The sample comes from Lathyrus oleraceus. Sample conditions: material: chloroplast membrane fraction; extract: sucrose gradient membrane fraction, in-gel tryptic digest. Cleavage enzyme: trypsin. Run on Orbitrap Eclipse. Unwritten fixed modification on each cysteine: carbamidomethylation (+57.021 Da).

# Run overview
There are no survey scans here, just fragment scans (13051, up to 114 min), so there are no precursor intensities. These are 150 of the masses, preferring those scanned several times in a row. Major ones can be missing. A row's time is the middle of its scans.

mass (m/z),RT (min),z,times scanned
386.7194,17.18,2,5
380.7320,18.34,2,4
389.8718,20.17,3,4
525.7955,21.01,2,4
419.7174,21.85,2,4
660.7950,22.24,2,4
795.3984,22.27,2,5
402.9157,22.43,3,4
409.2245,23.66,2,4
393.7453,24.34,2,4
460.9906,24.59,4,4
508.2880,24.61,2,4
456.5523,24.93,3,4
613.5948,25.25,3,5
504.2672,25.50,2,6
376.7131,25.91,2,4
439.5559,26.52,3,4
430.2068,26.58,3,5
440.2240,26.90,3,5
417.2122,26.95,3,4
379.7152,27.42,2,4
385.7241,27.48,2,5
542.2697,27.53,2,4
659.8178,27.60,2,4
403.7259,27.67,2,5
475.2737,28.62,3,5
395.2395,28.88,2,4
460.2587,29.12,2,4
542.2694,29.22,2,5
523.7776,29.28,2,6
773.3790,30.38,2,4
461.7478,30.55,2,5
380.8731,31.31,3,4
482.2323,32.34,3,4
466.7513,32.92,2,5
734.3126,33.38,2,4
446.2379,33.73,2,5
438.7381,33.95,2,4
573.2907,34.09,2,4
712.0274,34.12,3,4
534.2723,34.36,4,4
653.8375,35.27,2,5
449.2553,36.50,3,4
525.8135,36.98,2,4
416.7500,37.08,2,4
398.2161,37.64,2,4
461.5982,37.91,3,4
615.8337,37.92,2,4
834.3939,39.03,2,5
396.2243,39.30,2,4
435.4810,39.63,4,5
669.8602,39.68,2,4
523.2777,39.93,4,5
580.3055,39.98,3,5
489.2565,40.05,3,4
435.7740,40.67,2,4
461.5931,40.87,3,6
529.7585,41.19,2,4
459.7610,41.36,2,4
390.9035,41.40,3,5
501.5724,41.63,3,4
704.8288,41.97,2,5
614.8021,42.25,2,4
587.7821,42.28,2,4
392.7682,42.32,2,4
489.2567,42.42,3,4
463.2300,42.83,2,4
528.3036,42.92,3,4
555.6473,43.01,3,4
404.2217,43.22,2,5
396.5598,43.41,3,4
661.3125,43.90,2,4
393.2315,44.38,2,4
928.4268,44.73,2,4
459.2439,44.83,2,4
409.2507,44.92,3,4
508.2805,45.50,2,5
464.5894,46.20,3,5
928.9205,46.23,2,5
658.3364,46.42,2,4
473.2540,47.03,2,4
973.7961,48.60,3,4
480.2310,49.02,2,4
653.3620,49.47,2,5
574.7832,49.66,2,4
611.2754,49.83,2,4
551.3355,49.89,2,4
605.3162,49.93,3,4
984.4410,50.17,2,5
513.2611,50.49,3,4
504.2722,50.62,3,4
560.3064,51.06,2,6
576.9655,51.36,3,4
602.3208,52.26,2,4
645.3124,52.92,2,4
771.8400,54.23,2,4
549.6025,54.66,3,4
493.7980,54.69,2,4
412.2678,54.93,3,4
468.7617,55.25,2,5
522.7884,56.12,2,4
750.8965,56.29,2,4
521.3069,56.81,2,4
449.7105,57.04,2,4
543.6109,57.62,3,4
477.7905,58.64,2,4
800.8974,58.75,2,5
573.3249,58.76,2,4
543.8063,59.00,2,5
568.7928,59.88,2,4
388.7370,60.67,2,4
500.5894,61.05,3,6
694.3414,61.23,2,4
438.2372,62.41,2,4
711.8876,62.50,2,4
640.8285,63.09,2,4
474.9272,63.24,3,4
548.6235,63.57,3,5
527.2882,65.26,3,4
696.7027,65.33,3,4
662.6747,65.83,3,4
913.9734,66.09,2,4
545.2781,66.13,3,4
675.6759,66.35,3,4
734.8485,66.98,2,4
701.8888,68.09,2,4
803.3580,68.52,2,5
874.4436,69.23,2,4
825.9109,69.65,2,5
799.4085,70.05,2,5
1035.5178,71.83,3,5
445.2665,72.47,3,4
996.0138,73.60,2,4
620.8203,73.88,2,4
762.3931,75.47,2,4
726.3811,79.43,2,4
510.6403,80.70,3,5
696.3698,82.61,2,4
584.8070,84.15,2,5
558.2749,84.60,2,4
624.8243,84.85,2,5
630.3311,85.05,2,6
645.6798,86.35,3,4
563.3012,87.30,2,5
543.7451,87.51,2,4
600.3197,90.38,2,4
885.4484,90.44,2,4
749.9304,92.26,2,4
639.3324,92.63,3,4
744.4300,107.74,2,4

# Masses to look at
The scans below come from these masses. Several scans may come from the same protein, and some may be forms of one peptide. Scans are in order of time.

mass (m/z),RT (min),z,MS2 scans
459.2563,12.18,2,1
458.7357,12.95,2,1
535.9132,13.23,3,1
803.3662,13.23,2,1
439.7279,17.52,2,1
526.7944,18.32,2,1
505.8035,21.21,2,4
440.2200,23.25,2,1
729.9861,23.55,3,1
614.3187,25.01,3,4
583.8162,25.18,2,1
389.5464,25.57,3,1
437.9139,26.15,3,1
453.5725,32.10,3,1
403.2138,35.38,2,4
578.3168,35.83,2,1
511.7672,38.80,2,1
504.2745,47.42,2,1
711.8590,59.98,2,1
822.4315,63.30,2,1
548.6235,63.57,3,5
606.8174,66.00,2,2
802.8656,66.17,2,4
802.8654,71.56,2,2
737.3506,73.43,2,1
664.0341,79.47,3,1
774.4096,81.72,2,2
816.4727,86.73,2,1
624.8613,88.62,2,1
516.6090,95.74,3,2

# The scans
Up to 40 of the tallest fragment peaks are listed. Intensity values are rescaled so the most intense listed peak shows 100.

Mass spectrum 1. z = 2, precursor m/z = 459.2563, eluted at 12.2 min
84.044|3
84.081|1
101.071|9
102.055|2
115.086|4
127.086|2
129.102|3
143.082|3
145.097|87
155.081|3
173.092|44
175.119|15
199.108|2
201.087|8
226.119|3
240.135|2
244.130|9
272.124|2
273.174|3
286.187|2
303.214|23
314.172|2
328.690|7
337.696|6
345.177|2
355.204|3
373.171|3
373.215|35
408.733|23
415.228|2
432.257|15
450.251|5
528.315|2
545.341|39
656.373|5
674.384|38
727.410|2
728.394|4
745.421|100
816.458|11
What it could be:
* TAAELEKR (almost certain)
Matched peaks: 84.044: E-H2O immonium, 84.081: K-NH3 immonium, 102.055: E immonium, 115.086: int(AA-CO), 143.082: int(AA), 145.097: a2, 155.081: b2-H2O, 173.092: b2, 175.119: y1, 201.087: int(AE), 226.119: b3-H2O, 244.130: b3, 272.124: int(AAE), 273.174: y4^2, 286.187: y2-NH3, 303.214: y2, 314.172: int(AEL), 328.690: y5-H2O^2, 337.696: y5^2, 345.177: a4, 373.171: b4, 373.215: y6^2, 408.733: y7^2, 415.228: y3-NH3, 432.257: y3, 450.251: precursor-H2O^2, 528.315: y4-NH3, 545.341: y4, 656.373: y5-H2O, 674.384: y5, 727.410: y6-H2O, 728.394: y6-NH3, 745.421: y6, 816.458: y7

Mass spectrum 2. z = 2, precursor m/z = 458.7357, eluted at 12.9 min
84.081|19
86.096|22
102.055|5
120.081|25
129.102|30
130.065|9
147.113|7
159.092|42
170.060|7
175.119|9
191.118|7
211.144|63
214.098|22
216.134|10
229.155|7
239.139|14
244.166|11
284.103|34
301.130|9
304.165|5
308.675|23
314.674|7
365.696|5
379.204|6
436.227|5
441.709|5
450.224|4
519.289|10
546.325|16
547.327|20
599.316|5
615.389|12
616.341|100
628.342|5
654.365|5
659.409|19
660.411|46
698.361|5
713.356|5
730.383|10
What it could be:
* WNPSKER (almost certain)
Matched peaks: 84.081: K-NH3 immonium, 102.055: E immonium, 159.092: W immonium, 175.119: y1, 284.103: b2-NH3, 301.130: b2, 304.165: y2, 308.675: y5^2, 365.696: y6^2, 450.224: precursor-NH3^2, 519.289: y4, 599.316: y5-NH3, 616.341: y5, 713.356: y6-NH3, 730.383: y6

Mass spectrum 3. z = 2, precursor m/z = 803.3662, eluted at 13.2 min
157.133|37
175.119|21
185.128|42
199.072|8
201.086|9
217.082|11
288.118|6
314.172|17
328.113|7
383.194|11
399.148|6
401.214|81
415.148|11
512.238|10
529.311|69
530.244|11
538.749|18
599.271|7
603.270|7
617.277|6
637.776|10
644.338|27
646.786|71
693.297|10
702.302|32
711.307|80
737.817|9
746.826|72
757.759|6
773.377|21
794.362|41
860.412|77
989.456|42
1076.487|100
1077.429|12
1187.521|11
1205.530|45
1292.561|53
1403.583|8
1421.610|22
What it could be:
* LAESESESEDKPER (almost certain)
Matched peaks: 157.133: a2, 175.119: y1, 185.128: b2, 199.072: int(ES-H2O), 201.086: int(AE), 217.082: int(ES), 288.118: int(AES), 314.172: b3, 383.194: b4-H2O, 401.214: y3, 512.238: b5-H2O, 529.311: y4, 530.244: b5, 538.749: y9^2, 599.271: b6-H2O, 603.270: b11^2, 617.277: b6, 637.776: y11-H2O^2, 644.338: y5, 646.786: y11^2, 702.302: y12-H2O^2, 711.307: y12^2, 737.817: y13-H2O^2, 746.826: y13^2, 773.377: y6, 794.362: precursor-H2O^2, 860.412: y7, 989.456: y8, 1076.487: y9, 1077.429: b10, 1187.521: b11-H2O, 1205.530: b11, 1292.561: y11, 1403.583: y12-H2O, 1421.610: y12

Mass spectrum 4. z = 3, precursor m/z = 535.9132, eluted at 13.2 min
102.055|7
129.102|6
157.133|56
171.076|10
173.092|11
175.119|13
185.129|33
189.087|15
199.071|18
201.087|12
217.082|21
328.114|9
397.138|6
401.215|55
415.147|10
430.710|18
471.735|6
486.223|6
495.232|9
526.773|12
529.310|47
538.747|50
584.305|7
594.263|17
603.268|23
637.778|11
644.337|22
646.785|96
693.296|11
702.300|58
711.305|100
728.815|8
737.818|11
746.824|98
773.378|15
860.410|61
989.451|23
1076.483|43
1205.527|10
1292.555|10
Same neutral mass as scan 3, at another charge and at about the same time. The peaks in common include scan 3's y7, y8, y9, y9^2, y11, y11^2, y12^2 and y13^2.
What it could be:
* LAESESESEDKPER (almost certain)
Matched peaks: 102.055: E immonium, 157.133: a2, 173.092: int(AE-CO), 175.119: y1, 185.129: b2, 189.087: int(ES-CO), 199.071: int(ES-H2O), 201.087: int(AE), 217.082: int(ES), 401.215: y3, 430.710: y7^2, 486.223: y8-H2O^2, 495.232: y8^2, 529.310: y4, 538.747: y9^2, 594.263: b11-H2O^2, 603.268: b11^2, 637.778: y11-H2O^2, 644.337: y5, 646.785: y11^2, 702.300: y12-H2O^2, 711.305: y12^2, 737.818: y13-H2O^2, 746.824: y13^2, 773.378: y6, 860.410: y7, 989.451: y8, 1076.483: y9, 1205.527: b11, 1292.555: y11

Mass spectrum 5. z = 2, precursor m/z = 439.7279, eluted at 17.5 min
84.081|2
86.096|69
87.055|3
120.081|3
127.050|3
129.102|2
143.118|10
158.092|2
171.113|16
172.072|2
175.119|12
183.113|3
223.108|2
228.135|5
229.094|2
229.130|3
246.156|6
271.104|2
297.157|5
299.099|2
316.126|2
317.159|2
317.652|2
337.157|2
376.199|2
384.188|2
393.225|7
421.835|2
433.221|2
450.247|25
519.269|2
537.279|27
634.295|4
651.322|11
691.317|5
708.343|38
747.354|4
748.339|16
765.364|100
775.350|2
What it could be:
* LGGNSGFAR (almost certain)
Matched peaks: 86.096: L/I immonium, 87.055: N immonium, 120.081: F immonium, 143.118: a2, 158.092: y1-NH3, 171.113: b2, 172.072: int(GN), 175.119: y1, 228.135: b3, 229.094: int(GGN), 229.130: y2-NH3, 246.156: y2, 316.126: int(GGNS), 317.159: y6-H2O^2, 317.652: y6-NH3^2, 376.199: y3-NH3, 393.225: y3, 433.221: y4-NH3, 450.247: y4, 519.269: y5-H2O, 537.279: y5, 634.295: y6-NH3, 651.322: y6, 691.317: y7-NH3, 708.343: y7, 747.354: y8-H2O, 748.339: y8-NH3, 765.364: y8

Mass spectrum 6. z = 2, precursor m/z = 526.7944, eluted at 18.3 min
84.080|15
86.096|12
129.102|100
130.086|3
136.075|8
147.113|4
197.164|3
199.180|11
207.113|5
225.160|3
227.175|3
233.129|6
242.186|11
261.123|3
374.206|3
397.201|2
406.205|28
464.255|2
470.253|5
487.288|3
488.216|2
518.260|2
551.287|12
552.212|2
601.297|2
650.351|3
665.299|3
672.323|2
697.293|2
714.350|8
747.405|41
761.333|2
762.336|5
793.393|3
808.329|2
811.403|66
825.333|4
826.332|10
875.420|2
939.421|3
What it could be:
* LKPYSGM(ox)LK (almost certain)
Matched peaks: 84.080: K-NH3 immonium, 86.096: L/I immonium, 129.102: y1-H2O, 130.086: y1-NH3, 136.075: Y immonium, 147.113: y1, 225.160: b2-NH3, 233.129: int(PY-CO), 242.186: b2, 261.123: int(PY), 374.206: y7-CH4SO^2, 397.201: b7^2, 406.205: y7^2, 464.255: y4, 470.253: y8^2, 487.288: y5-CH4SO, 551.287: y5, 552.212: int(PYSGM(ox)), 650.351: y6-CH4SO, 665.299: int(PYSGM(ox)L), 714.350: y6, 747.405: y7-CH4SO, 793.393: b7, 811.403: y7

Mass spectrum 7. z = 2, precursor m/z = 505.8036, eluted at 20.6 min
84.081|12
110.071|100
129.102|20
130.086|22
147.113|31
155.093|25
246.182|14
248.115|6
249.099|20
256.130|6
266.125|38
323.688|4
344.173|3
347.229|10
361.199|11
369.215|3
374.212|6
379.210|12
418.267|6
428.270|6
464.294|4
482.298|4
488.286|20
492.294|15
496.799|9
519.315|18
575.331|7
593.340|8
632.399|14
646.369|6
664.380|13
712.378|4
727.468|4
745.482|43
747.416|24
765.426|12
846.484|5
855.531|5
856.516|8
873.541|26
What it could be:
* HQLITATVK (almost certain)
Matched peaks: 84.081: K-NH3 immonium, 110.071: H immonium, 129.102: y1-H2O, 130.086: y1-NH3, 147.113: y1, 246.182: y2, 248.115: b2-H2O, 249.099: b2-NH3, 266.125: b2, 323.688: b6-H2O^2, 347.229: y3, 361.199: b3-H2O, 374.212: b7-H2O^2, 379.210: b3, 418.267: y4, 428.270: y8-H2O^2, 492.294: b4, 496.799: precursor-H2O^2, 519.315: y5, 575.331: b5-H2O, 593.340: b5, 632.399: y6, 646.369: b6-H2O, 664.380: b6, 727.468: y7-H2O, 745.482: y7, 747.416: b7-H2O, 765.426: b7, 846.484: b8-H2O, 855.531: y8-H2O, 856.516: y8-NH3, 873.541: y8

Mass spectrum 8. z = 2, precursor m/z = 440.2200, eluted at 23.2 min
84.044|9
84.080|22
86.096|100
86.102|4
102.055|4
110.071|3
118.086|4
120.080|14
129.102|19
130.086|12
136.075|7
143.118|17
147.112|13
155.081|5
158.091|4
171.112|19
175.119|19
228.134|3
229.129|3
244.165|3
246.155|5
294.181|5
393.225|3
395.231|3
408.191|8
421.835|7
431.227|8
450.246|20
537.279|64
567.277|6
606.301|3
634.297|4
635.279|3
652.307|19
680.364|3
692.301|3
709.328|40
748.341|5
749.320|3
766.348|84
Compared with scan 5, the neutral mass is about 0.98 Da heavier. Recurring here: scan 5's b2, b3, y1, y2, y3, y4 and y5. Shifted by that mass: scan 5's y6 to 652.307, y7 to 709.328, y8 to 766.348.
What it could be:
* LGGN(deam)SGFAR (almost certain)
Matched peaks: 86.096: L/I immonium, 120.080: F immonium, 143.118: a2, 158.091: y1-NH3, 171.112: b2, 175.119: y1, 228.134: b3, 229.129: y2-NH3, 246.155: y2, 393.225: y3, 450.246: y4, 537.279: y5, 634.297: y6-H2O, 635.279: y6-NH3, 652.307: y6, 692.301: y7-NH3, 709.328: y7, 748.341: y8-H2O, 749.320: y8-NH3, 766.348: y8

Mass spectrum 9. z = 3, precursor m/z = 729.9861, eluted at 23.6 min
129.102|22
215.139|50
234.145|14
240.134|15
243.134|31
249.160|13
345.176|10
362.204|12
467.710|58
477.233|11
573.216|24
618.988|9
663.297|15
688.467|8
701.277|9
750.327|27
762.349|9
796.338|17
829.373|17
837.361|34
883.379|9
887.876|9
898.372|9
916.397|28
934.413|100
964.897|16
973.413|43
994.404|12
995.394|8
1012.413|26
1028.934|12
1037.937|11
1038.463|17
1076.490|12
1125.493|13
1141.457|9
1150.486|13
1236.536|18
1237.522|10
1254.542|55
What it could be:
* LENGPNHFESEPSSGEDQKS (almost certain)
Matched peaks: 215.139: a2, 234.145: y2, 243.134: b2, 345.176: y3-NH3, 362.204: y3, 467.710: y9^2, 477.233: y4, 573.216: int(PSSGED), 663.297: y6, 750.327: y7, 762.349: b7, 837.361: y8, 887.876: y16^2, 916.397: y17^2, 934.413: y9, 964.897: y18-NH3^2, 973.413: y18^2, 1028.934: y19-H2O^2, 1037.937: y19^2, 1038.463: b9, 1125.493: b10, 1150.486: y11, 1236.536: b11-H2O, 1237.522: b11-NH3, 1254.542: b11

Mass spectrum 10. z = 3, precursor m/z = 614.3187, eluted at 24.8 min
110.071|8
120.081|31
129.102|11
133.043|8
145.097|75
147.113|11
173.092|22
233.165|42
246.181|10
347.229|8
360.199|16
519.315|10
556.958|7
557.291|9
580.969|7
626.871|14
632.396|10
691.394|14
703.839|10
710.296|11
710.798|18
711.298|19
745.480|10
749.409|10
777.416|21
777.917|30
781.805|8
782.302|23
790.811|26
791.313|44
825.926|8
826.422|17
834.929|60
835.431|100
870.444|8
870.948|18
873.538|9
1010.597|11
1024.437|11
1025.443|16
Compared with scan 7, this peptide measures about 830.34 Da heavier. Recurring here: that scan's y1, y2, y3, y5, y6, y7 and y8.
What it could be:
* TADGDEGGKHQLITATVK (almost certain)
Matched peaks: 110.071: H immonium, 129.102: y1-H2O, 145.097: a2, 147.113: y1, 173.092: b2, 246.181: y2, 347.229: y3, 519.315: y5, 556.958: y16^3, 557.291: y16^3 13C, 626.871: y12^2, 632.396: y6, 691.394: y13^2, 745.480: y7, 777.416: y15^2, 777.917: y15^2 13C, 825.926: y16-H2O^2, 826.422: y16-NH3^2, 834.929: y16^2, 835.431: y16^2 13C, 870.444: y17^2, 873.538: y8, 1010.597: y9

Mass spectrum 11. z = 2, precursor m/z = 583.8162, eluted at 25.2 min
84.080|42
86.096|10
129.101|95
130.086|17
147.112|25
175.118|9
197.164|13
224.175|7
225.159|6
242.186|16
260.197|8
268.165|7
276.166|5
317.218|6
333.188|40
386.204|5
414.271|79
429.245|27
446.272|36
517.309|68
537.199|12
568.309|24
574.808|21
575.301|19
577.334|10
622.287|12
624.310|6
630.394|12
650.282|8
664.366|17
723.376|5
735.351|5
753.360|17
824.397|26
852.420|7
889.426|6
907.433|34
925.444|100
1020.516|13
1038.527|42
What it could be:
* KLTCSYPGIK (almost certain)
Matched peaks: 84.080: K-NH3 immonium, 86.096: L/I immonium, 129.101: y1-H2O, 130.086: y1-NH3, 147.112: y1, 224.175: b2-H2O, 225.159: b2-NH3, 242.186: b2, 260.197: y2, 268.165: int(PGI), 317.218: y3, 414.271: y4, 574.808: precursor-H2O^2, 575.301: precursor-NH3^2, 577.334: y5, 664.366: y6, 735.351: b6-H2O, 753.360: b6, 824.397: y7, 889.426: b8-H2O, 907.433: b8, 925.444: y8, 1020.516: b9, 1038.527: y9

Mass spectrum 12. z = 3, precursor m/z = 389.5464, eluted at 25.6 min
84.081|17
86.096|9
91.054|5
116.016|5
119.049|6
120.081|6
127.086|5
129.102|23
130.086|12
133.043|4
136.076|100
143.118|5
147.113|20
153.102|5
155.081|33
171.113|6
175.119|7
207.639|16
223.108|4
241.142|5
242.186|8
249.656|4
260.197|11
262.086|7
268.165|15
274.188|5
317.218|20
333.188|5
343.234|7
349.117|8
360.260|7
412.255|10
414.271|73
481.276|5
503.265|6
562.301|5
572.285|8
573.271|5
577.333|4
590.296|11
Same neutral mass as scan 11, in a different charge state and at about the same time. Shared peaks include that scan's b2, y1, y2, y3, y4 and y5.
What it could be:
* KLTCSYPGIK (almost certain)
Matched peaks: 84.081: K-NH3 immonium, 86.096: L/I immonium, 127.086: int(PG-CO), 129.102: y1-H2O, 130.086: y1-NH3, 133.043: C(cam) immonium, 136.076: Y immonium, 143.118: int(GI-CO), 147.113: y1, 155.081: int(PG), 171.113: int(GI), 207.639: y4^2, 242.186: b2, 260.197: y2, 262.086: int(TC), 268.165: int(PGI), 317.218: y3, 343.234: b3, 349.117: int(TCS), 414.271: y4, 503.265: b4, 562.301: a5, 572.285: b5-H2O, 573.271: b5-NH3, 577.333: y5, 590.296: b5

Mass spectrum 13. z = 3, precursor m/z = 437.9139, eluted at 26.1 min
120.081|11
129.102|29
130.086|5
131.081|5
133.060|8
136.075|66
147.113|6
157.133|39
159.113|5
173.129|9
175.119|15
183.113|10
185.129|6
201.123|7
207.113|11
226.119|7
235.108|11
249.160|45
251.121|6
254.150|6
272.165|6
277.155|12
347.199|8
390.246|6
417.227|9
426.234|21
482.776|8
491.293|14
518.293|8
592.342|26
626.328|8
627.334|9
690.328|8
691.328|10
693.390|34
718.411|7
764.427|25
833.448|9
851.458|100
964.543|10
What it could be:
* LYAISATTTSKR (almost certain)
Matched peaks: 136.075: Y immonium, 157.133: int(AI-CO), 173.129: int(IS-CO), 175.119: y1, 183.113: int(IS-H2O), 185.129: int(AI), 201.123: int(IS), 207.113: int(YA-CO), 235.108: int(YA), 249.160: a2, 277.155: b2, 347.199: y6^2, 390.246: y3, 417.227: y8-H2O^2, 426.234: y8^2, 482.776: y9^2, 491.293: y4, 518.293: y10^2, 592.342: y5, 693.390: y6, 764.427: y7, 833.448: y8-H2O, 851.458: y8, 964.543: y9

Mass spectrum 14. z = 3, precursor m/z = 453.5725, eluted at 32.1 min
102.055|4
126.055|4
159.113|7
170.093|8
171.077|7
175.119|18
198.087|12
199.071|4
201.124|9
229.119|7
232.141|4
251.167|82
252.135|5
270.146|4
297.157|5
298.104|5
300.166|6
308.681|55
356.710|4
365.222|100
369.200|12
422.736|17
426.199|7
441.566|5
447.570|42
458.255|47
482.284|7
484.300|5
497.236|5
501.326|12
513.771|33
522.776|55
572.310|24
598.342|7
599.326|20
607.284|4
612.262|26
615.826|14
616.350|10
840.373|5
What it could be: none found

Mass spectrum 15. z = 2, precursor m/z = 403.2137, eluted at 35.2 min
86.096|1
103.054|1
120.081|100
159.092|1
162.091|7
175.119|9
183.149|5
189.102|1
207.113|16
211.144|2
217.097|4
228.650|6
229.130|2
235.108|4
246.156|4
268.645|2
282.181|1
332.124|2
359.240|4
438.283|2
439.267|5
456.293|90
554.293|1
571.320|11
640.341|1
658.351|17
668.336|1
What it could be:
* FSDPIAR (almost certain)
Matched peaks: 86.096: L/I immonium, 120.081: F immonium, 175.119: y1, 183.149: int(PI-CO), 207.113: a2, 211.144: int(PI), 217.097: b2-H2O, 228.650: y4^2, 229.130: y2-NH3, 235.108: b2, 246.156: y2, 282.181: int(PIA), 332.124: b3-H2O, 359.240: y3, 438.283: y4-H2O, 439.267: y4-NH3, 456.293: y4, 554.293: y5-NH3, 571.320: y5, 640.341: y6-H2O, 658.351: y6

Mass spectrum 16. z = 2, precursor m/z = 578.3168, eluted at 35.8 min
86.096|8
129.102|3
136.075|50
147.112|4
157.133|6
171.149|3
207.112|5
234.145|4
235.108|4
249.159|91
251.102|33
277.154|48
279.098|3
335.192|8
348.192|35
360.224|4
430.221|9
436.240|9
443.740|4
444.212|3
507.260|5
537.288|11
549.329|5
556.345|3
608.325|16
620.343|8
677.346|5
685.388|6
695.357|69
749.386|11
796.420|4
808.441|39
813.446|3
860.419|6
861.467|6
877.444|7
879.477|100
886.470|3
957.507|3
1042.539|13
Against scan 13, this peptide measures about 156.10 Da lighter. Shared peaks include that scan's b2. Shifted by that mass: that scan's y3 to 234.145 (y2 here), y4 to 335.192 (y3 here), y5 to 436.240 (y4 here), y6 to 537.288 (y5 here), y7 to 608.325 (y6 here).
What it could be:
* LYAISATTTSK (almost certain)
Matched peaks: 86.096: L/I immonium, 129.102: y1-H2O, 136.075: Y immonium, 147.112: y1, 207.112: int(YA-CO), 234.145: y2, 235.108: int(YA), 249.159: a2, 277.154: b2, 335.192: y3, 348.192: b3, 436.240: y4, 537.288: y5, 608.325: y6, 677.346: y7-H2O, 695.357: y7, 808.441: y8, 861.467: y9-H2O, 879.477: y9, 1042.539: y10

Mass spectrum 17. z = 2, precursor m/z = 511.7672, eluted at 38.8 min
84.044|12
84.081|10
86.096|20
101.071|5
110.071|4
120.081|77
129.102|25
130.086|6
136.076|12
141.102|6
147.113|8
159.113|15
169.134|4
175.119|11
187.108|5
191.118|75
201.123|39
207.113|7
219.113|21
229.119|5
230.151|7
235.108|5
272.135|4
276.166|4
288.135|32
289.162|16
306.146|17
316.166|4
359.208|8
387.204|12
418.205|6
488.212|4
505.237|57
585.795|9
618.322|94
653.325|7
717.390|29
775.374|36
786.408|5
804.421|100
What it could be:
* AFSVISENR (almost certain)
Matched peaks: 84.044: E-H2O immonium, 86.096: L/I immonium, 120.081: F immonium, 159.113: int(SV-CO), 175.119: y1, 187.108: int(SV), 191.118: a2, 201.123: int(IS), 207.113: int(FS-CO), 219.113: b2, 235.108: int(FS), 272.135: y2-NH3, 288.135: b3-H2O, 289.162: y2, 306.146: b3, 387.204: b4-H2O, 418.205: y3, 488.212: y4-NH3, 505.237: y4, 618.322: y5, 717.390: y6, 786.408: y7-H2O, 804.421: y7

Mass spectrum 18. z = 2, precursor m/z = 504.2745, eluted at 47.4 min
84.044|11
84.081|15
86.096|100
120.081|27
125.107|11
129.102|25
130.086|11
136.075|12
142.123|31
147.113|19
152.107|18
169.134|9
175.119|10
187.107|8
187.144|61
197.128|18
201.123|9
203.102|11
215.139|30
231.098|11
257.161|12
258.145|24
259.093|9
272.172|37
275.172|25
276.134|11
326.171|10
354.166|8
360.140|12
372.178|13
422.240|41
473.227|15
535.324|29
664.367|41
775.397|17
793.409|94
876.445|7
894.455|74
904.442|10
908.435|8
What it could be:
* LTEELFQK (almost certain)
Matched peaks: 84.044: E-H2O immonium, 84.081: K-NH3 immonium, 86.096: L/I immonium, 120.081: F immonium, 129.102: y1-H2O, 130.086: y1-NH3, 147.113: y1, 187.144: a2, 197.128: b2-H2O, 203.102: int(TE-CO), 215.139: b2, 231.098: int(TE), 257.161: y2-H2O, 258.145: y2-NH3, 259.093: int(EE), 275.172: y2, 276.134: int(FQ), 326.171: b3-H2O, 354.166: int(EEL-H2O), 360.140: int(TEE), 372.178: int(EEL), 422.240: y3, 473.227: b4, 535.324: y4, 664.367: y5, 775.397: y6-H2O, 793.409: y6, 876.445: y7-H2O, 894.455: y7

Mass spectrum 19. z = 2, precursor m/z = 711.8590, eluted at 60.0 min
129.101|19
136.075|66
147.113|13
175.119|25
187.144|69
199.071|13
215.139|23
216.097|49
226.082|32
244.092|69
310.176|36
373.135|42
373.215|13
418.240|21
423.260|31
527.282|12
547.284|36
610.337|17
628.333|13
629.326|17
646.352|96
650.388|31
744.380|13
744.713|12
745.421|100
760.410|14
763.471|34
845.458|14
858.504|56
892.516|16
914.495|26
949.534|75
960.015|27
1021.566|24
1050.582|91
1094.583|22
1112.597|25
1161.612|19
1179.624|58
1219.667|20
What it could be:
* NEETGEINIIYK (almost certain)
Matched peaks: 129.101: y1-H2O, 136.075: Y immonium, 147.113: y1, 216.097: a2, 226.082: b2-H2O, 244.092: b2, 310.176: y2, 373.135: b3, 423.260: y3, 650.388: y5, 763.471: y6, 892.516: y7, 949.534: y8, 1050.582: y9, 1161.612: y10-H2O, 1179.624: y10
Probably co-isolated: TLTQGLKGDPTYLVVEKDR (3+), giving 175.119: y1, 215.139: b2, 418.240: y3, 547.284: y4, 646.352: y5, 745.421: y6, 858.504: y7, 914.495: b9, 1021.566: y8, 1112.597: b11, 1219.667: y10

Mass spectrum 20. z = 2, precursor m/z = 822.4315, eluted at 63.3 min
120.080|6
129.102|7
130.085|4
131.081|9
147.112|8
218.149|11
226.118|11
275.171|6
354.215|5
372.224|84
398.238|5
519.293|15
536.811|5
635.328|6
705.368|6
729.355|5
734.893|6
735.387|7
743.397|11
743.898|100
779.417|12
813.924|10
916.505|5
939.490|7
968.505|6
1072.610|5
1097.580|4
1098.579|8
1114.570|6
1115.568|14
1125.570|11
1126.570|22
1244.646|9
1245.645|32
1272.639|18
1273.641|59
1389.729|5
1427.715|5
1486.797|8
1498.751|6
What it could be:
* SAPTTDRPLWFPGAK (almost certain)
Matched peaks: 120.080: F immonium, 129.102: y1-H2O, 130.085: y1-NH3, 131.081: a2, 147.112: y1, 218.149: y2, 226.118: int(PGA), 275.171: y3, 354.215: y4-H2O, 372.224: y4, 519.293: y5, 705.368: y6, 729.355: b7, 743.397: y13^2, 813.924: precursor-NH3^2, 939.490: b9, 1097.580: a10, 1125.570: b10, 1244.646: a11, 1272.639: b11

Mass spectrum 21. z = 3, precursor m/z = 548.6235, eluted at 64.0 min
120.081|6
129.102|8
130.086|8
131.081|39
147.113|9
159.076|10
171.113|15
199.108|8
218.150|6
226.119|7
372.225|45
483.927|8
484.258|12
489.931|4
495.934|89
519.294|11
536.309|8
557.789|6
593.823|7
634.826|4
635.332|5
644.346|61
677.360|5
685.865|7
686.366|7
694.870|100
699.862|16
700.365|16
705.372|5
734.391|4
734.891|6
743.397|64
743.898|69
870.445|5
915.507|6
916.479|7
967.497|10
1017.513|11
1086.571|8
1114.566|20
Same neutral mass as scan 20, in a different charge state. Shared peaks include that scan's y1, y2, y4, y5, y6 and y13^2.
What it could be:
* SAPTTDRPLWFPGAK (almost certain)
Matched peaks: 120.081: F immonium, 129.102: y1-H2O, 130.086: y1-NH3, 131.081: a2, 147.113: y1, 159.076: b2, 171.113: int(PT-CO), 199.108: int(PT), 218.150: y2, 226.119: int(PGA), 372.225: y4, 495.934: y13^3, 519.294: y5, 536.309: y9^2, 593.823: y10^2, 644.346: y11^2, 685.865: y12-H2O^2, 686.366: y12-H2O^2 13C, 694.870: y12^2, 705.372: y6, 734.391: y13-H2O^2, 734.891: y13-H2O^2 13C, 743.397: y13^2, 743.898: y13^2 13C, 915.507: y8

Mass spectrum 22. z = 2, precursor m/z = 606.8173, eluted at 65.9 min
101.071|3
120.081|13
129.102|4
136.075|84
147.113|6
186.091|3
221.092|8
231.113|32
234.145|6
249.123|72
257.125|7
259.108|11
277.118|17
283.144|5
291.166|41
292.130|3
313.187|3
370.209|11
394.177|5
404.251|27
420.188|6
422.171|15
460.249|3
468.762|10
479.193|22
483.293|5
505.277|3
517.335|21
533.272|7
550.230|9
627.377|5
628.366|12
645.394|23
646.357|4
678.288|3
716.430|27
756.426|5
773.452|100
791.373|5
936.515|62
What it could be:
* EFYGAQLIGSK (almost certain)
Matched peaks: 101.071: Q immonium, 120.081: F immonium, 129.102: y1-H2O, 136.075: Y immonium, 147.113: y1, 221.092: int(YG), 234.145: y2, 249.123: a2, 257.125: int(GAQ), 259.108: b2-H2O, 277.118: b2, 291.166: y3, 292.130: int(YGA), 313.187: int(AQL), 370.209: int(GAQL), 404.251: y4, 420.188: int(YGAQ), 422.171: b3-H2O, 460.249: y9-NH3^2, 468.762: y9^2, 479.193: b4-H2O, 517.335: y5, 550.230: b5-H2O, 627.377: y6-H2O, 628.366: y6-NH3, 645.394: y6, 678.288: b6-H2O, 716.430: y7, 756.426: y8-NH3, 773.452: y8, 791.373: b7-H2O, 936.515: y9

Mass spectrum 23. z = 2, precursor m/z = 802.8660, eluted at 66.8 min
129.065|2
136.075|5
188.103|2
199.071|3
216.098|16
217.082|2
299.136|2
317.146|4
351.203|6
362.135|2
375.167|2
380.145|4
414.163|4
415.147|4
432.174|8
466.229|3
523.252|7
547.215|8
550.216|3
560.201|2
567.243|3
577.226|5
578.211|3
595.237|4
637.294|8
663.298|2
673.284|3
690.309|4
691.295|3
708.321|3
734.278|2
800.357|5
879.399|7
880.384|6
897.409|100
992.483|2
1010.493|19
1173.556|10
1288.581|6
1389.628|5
What it could be:
* TNTDYLPYNGDGFK (almost certain)
Matched peaks: 136.075: Y immonium, 188.103: a2, 199.071: b2-NH3, 216.098: b2, 217.082: int(TD), 299.136: b3-H2O, 317.146: b3, 351.203: y3, 362.135: int(TDY-H2O), 375.167: int(PYN), 380.145: int(TDY), 414.163: b4-H2O, 415.147: b4-NH3, 432.174: b4, 466.229: y4, 523.252: y5, 547.215: int(PYNGD), 567.243: a5, 577.226: b5-H2O, 578.211: b5-NH3, 595.237: b5, 637.294: y6, 690.309: b6-H2O, 691.295: b6-NH3, 708.321: b6, 800.357: y7, 879.399: y8-H2O, 880.384: y8-NH3, 897.409: y8, 992.483: y9-H2O, 1010.493: y9, 1173.556: y10, 1288.581: y11, 1389.628: y12

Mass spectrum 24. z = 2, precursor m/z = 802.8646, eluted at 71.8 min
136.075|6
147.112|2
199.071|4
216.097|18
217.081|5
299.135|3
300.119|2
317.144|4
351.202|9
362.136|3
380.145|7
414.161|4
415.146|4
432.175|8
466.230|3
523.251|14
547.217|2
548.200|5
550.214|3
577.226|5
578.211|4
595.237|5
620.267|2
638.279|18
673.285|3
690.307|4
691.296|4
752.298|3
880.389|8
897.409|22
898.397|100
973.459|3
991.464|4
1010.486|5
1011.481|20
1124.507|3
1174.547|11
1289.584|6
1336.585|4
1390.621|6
Same precursor as scan 23, but 5 min later. The peaks in common include that scan's b3, b4, b5, y3, y4, y5, y8 and y9.
What it could be:
* TNTDYLPYNGDGFK (almost certain)
Matched peaks: 136.075: Y immonium, 147.112: y1, 199.071: b2-NH3, 216.097: b2, 217.081: int(TD), 299.135: b3-H2O, 300.119: b3-NH3, 317.144: b3, 351.202: y3, 362.136: int(TDY-H2O), 380.145: int(TDY), 414.161: b4-H2O, 415.146: b4-NH3, 432.175: b4, 466.230: y4, 523.251: y5, 547.217: int(PYNGD), 577.226: b5-H2O, 578.211: b5-NH3, 595.237: b5, 620.267: y6-NH3, 690.307: b6-H2O, 691.296: b6-NH3, 880.389: y8-NH3, 897.409: y8, 1010.486: y9

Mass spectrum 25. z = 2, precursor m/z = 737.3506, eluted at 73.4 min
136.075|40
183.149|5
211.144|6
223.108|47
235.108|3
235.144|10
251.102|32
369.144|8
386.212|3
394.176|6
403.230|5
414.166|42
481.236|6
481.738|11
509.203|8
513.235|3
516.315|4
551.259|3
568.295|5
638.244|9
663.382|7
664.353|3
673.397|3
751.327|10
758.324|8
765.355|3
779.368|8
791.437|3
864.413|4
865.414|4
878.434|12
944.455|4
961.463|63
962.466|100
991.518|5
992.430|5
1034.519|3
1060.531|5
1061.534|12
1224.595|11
What it could be:
* SYYVPLIEDSCK (almost certain)
Matched peaks: 136.075: Y immonium, 183.149: int(PL-CO), 211.144: int(PL), 223.108: a2, 251.102: b2, 394.176: y3, 414.166: b3, 481.236: y8^2, 509.203: y4, 513.235: b4, 568.295: int(PLIED), 638.244: y5, 751.327: y6, 864.413: y7, 961.463: y8, 1060.531: y9

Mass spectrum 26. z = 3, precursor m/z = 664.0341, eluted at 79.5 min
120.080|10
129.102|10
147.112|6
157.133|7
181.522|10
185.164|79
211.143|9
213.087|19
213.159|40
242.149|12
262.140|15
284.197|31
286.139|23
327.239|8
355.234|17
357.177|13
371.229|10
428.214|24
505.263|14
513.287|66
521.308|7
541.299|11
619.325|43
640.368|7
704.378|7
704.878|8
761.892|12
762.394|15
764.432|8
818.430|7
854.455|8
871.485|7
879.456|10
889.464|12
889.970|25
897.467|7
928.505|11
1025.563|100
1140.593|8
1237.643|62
What it could be:
* LVAAIDGLPDPGGPLVKDDK (almost certain)
Matched peaks: 129.102: y1-H2O, 147.112: y1, 185.164: a2, 211.143: int(LP), 213.087: int(PD), 213.159: b2, 242.149: int(VAA), 262.140: y2, 284.197: b3, 286.139: int(IDG), 327.239: a4, 355.234: b4, 357.177: int(AIDG), 505.263: y4, 513.287: y10^2, 521.308: int(PGGPLV), 619.325: y12^2, 640.368: b7, 704.378: y14^2, 704.878: y14^2 13C, 761.892: y15^2, 762.394: y15^2 13C, 818.430: y16^2, 854.455: y8-NH3, 871.485: y8, 889.464: y18^2, 889.970: y18^2 13C, 928.505: y9, 1025.563: y10, 1140.593: y11, 1237.643: y12

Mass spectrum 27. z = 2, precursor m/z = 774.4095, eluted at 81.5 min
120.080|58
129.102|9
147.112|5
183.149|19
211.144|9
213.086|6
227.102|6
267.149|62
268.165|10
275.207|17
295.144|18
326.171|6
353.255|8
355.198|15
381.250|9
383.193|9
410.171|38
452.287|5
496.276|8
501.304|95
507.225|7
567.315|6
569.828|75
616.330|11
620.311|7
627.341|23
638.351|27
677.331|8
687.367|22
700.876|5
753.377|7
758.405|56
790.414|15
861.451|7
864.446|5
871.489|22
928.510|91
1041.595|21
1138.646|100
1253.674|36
What it could be:
* FFDPLGLAADPEKK (almost certain)
Matched peaks: 120.080: F immonium, 129.102: y1-H2O, 147.112: y1, 183.149: int(PL-CO), 211.144: int(PL), 213.086: int(DP), 227.102: int(PE), 267.149: a2, 268.165: int(PLG), 275.207: y2, 295.144: b2, 326.171: int(DPL), 355.198: int(PEK), 381.250: int(PLGL), 383.193: int(DPLG), 410.171: b3, 452.287: int(PLGLA), 501.304: y4, 507.225: b4, 569.828: y11^2, 616.330: y5, 620.311: b5, 627.341: y12^2, 677.331: b6, 687.367: y6, 700.876: y13^2, 758.405: y7, 790.414: b7, 861.451: b8, 871.489: y8, 928.510: y9, 1041.595: y10, 1138.646: y11, 1253.674: y12

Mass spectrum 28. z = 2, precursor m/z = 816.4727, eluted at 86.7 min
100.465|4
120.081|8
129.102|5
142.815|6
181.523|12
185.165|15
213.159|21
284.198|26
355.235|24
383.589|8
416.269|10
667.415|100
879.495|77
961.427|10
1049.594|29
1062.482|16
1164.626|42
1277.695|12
Compared with scan 26, the neutral mass is about 358.15 Da lighter. The peaks in common include scan 26's b2, b3 and b4. Shifted by that mass: that scan's y10 to 667.415 (y7 here), y12 to 879.495 (y9 here).
What it could be:
* LVAAIDGLPDPGGPLVK (highly likely)
Matched peaks: 129.102: y1-H2O, 185.165: a2, 213.159: b2, 284.198: b3, 355.235: b4, 667.415: y7, 879.495: y9, 1049.594: y11, 1164.626: y12, 1277.695: y13

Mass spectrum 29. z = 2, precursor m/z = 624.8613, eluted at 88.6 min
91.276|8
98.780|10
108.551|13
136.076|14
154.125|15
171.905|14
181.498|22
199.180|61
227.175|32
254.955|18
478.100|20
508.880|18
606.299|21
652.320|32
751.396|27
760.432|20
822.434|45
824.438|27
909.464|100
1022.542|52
What it could be:
* LLLSAVCFAVR (almost certain)
Matched peaks: 199.180: a2, 227.175: b2, 652.320: y5, 751.396: y6, 822.434: y7, 909.464: y8, 1022.542: y9

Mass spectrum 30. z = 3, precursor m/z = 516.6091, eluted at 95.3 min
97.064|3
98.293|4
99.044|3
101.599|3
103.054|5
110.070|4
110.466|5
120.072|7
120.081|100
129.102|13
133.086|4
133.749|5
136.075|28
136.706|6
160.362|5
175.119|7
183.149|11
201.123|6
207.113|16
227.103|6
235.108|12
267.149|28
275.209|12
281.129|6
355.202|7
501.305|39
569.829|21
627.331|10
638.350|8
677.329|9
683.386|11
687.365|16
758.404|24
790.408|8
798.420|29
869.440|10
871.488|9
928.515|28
The same neutral mass as scan 27, at another charge, but 14 min later. Recurring here: scan 27's y2, y4, y6, y7, y8, y9, y11^2 and y12^2.
What it could be:
* FFDPLGLAADPEKK (almost certain)
Matched peaks: 120.081: F immonium, 129.102: y1-H2O, 227.103: int(PE), 267.149: a2, 275.209: y2, 501.305: y4, 569.829: y11^2, 627.331: y12^2, 677.329: b6, 687.365: y6, 758.404: y7, 790.408: b7, 871.488: y8, 928.515: y9

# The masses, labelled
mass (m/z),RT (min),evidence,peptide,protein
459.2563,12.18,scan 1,TAAELEKR,Protein RETICULATA-RELATED 4 (A0A9D5A168)
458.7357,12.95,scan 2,WNPSKER,PSBP
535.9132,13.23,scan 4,LAESESESEDKPER,Saccharopine dehydrogenase NADP binding domain-containing protein (A0A9D4VRV3)
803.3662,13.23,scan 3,LAESESESEDKPER,Saccharopine dehydrogenase NADP binding domain-containing protein (A0A9D4VRV3)
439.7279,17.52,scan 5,LGGNSGFAR,Saccharopine dehydrogenase NADP binding domain-containing protein (A0A9D4VRV3)
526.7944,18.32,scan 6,LKPYSGM(ox)LK,Saccharopine dehydrogenase NADP binding domain-containing protein (A0A9D4VRV3)
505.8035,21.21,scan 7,HQLITATVK,PSBP
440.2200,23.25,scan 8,LGGN(deam)SGFAR,Saccharopine dehydrogenase NADP binding domain-containing protein (A0A9D4VRV3)
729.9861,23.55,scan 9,LENGPNHFESEPSSGEDQKS,Sister chromatid cohesion protein 1 (A0A9D4WI47)
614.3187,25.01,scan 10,TADGDEGGKHQLITATVK,PSBP
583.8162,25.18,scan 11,KLTCSYPGIK,Phosphoribulokinase (A0A9D4YIG8)
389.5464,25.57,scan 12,KLTCSYPGIK,Phosphoribulokinase (A0A9D4YIG8)
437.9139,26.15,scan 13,LYAISATTTSKR,RNA helicase (A0A9D4XTH6)
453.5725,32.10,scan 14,not assigned,-
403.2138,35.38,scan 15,FSDPIAR,Plastidal glycolate/glycerate translocator 1 (A0A9D4XEV5)
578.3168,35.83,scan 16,LYAISATTTSK,RNA helicase (A0A9D4XTH6)
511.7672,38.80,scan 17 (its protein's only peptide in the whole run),AFSVISENR,Multiple inositol polyphosphate phosphatase 1 (A0A9D4WTP7) (rests on one peptide)
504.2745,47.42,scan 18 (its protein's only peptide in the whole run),LTEELFQK,Beta-amylase (A0A9D5AMU4) (rests on one peptide)
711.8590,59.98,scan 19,NEETGEINIIYK,Ribosome-binding factor psrp1 (A0A9D4WRL9)
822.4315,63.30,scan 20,SAPTTDRPLWFPGAK,"Chlorophyll a-b binding protein, chloroplastic (A0A9D5A3V3)"
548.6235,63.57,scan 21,SAPTTDRPLWFPGAK,"Chlorophyll a-b binding protein, chloroplastic (A0A9D5A3V3)"
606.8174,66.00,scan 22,EFYGAQLIGSK,Sulfoquinovosyl transferase sqd2 (A0A9D4VZ11)
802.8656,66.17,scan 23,TNTDYLPYNGDGFK,PSBP
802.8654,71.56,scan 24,TNTDYLPYNGDGFK,PSBP
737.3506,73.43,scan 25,SYYVPLIEDSCK,Ribosomal 40S subunit protein S10A (A0A9D4WV44)
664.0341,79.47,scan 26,LVAAIDGLPDPGGPLVKDDK,TPM domain-containing protein (A0A9D4WBK9)
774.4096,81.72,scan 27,FFDPLGLAADPEKK,"Chlorophyll a-b binding protein, chloroplastic (A0A9D5A3V3)"
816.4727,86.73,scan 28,LVAAIDGLPDPGGPLVK,TPM domain-containing protein (A0A9D4WBK9)
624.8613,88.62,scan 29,LLLSAVCFAVR,Protein RETICULATA-RELATED 4 (A0A9D5A168)
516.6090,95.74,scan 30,FFDPLGLAADPEKK,"Chlorophyll a-b binding protein, chloroplastic (A0A9D5A3V3)"

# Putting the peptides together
- Scans 1 and 29: 2 peptides of Protein RETICULATA-RELATED 4 (KIW84_074924, A0A9D5A168). These scans cover residues 177-184 and 345-355 of its 380 residues.
- Scans 2, 7, 10, 23 and 24: 4 peptides of Oxygen-evolving enhancer protein 2, chloroplastic (PSBP, P16059). These scans cover residues 87-100, 107-113 and 208-225 of its 259 residues.
- Scans 3, 4, 5, 6 and 8: 3 peptides of Saccharopine dehydrogenase NADP binding domain-containing protein (KIW84_074118, A0A9D4VRV3). These scans cover residues 77-85, 178-191 and 263-271 of its 455 residues.
- Scans 13 and 16: 2 peptides of RNA helicase (KIW84_030752, A0A9D4XTH6). These scans cover residues 340-351 of its 784 residues.
- Scans 20, 21, 27 and 30: 2 peptides of Chlorophyll a-b binding protein, chloroplastic (KIW84_076717, A0A9D5A3V3). These scans cover residues 50-64 and 223-236 of its 291 residues.
- Scans 26 and 28: 2 peptides of TPM domain-containing protein (KIW84_064017, A0A9D4WBK9). These scans cover residues 226-245 of its 289 residues.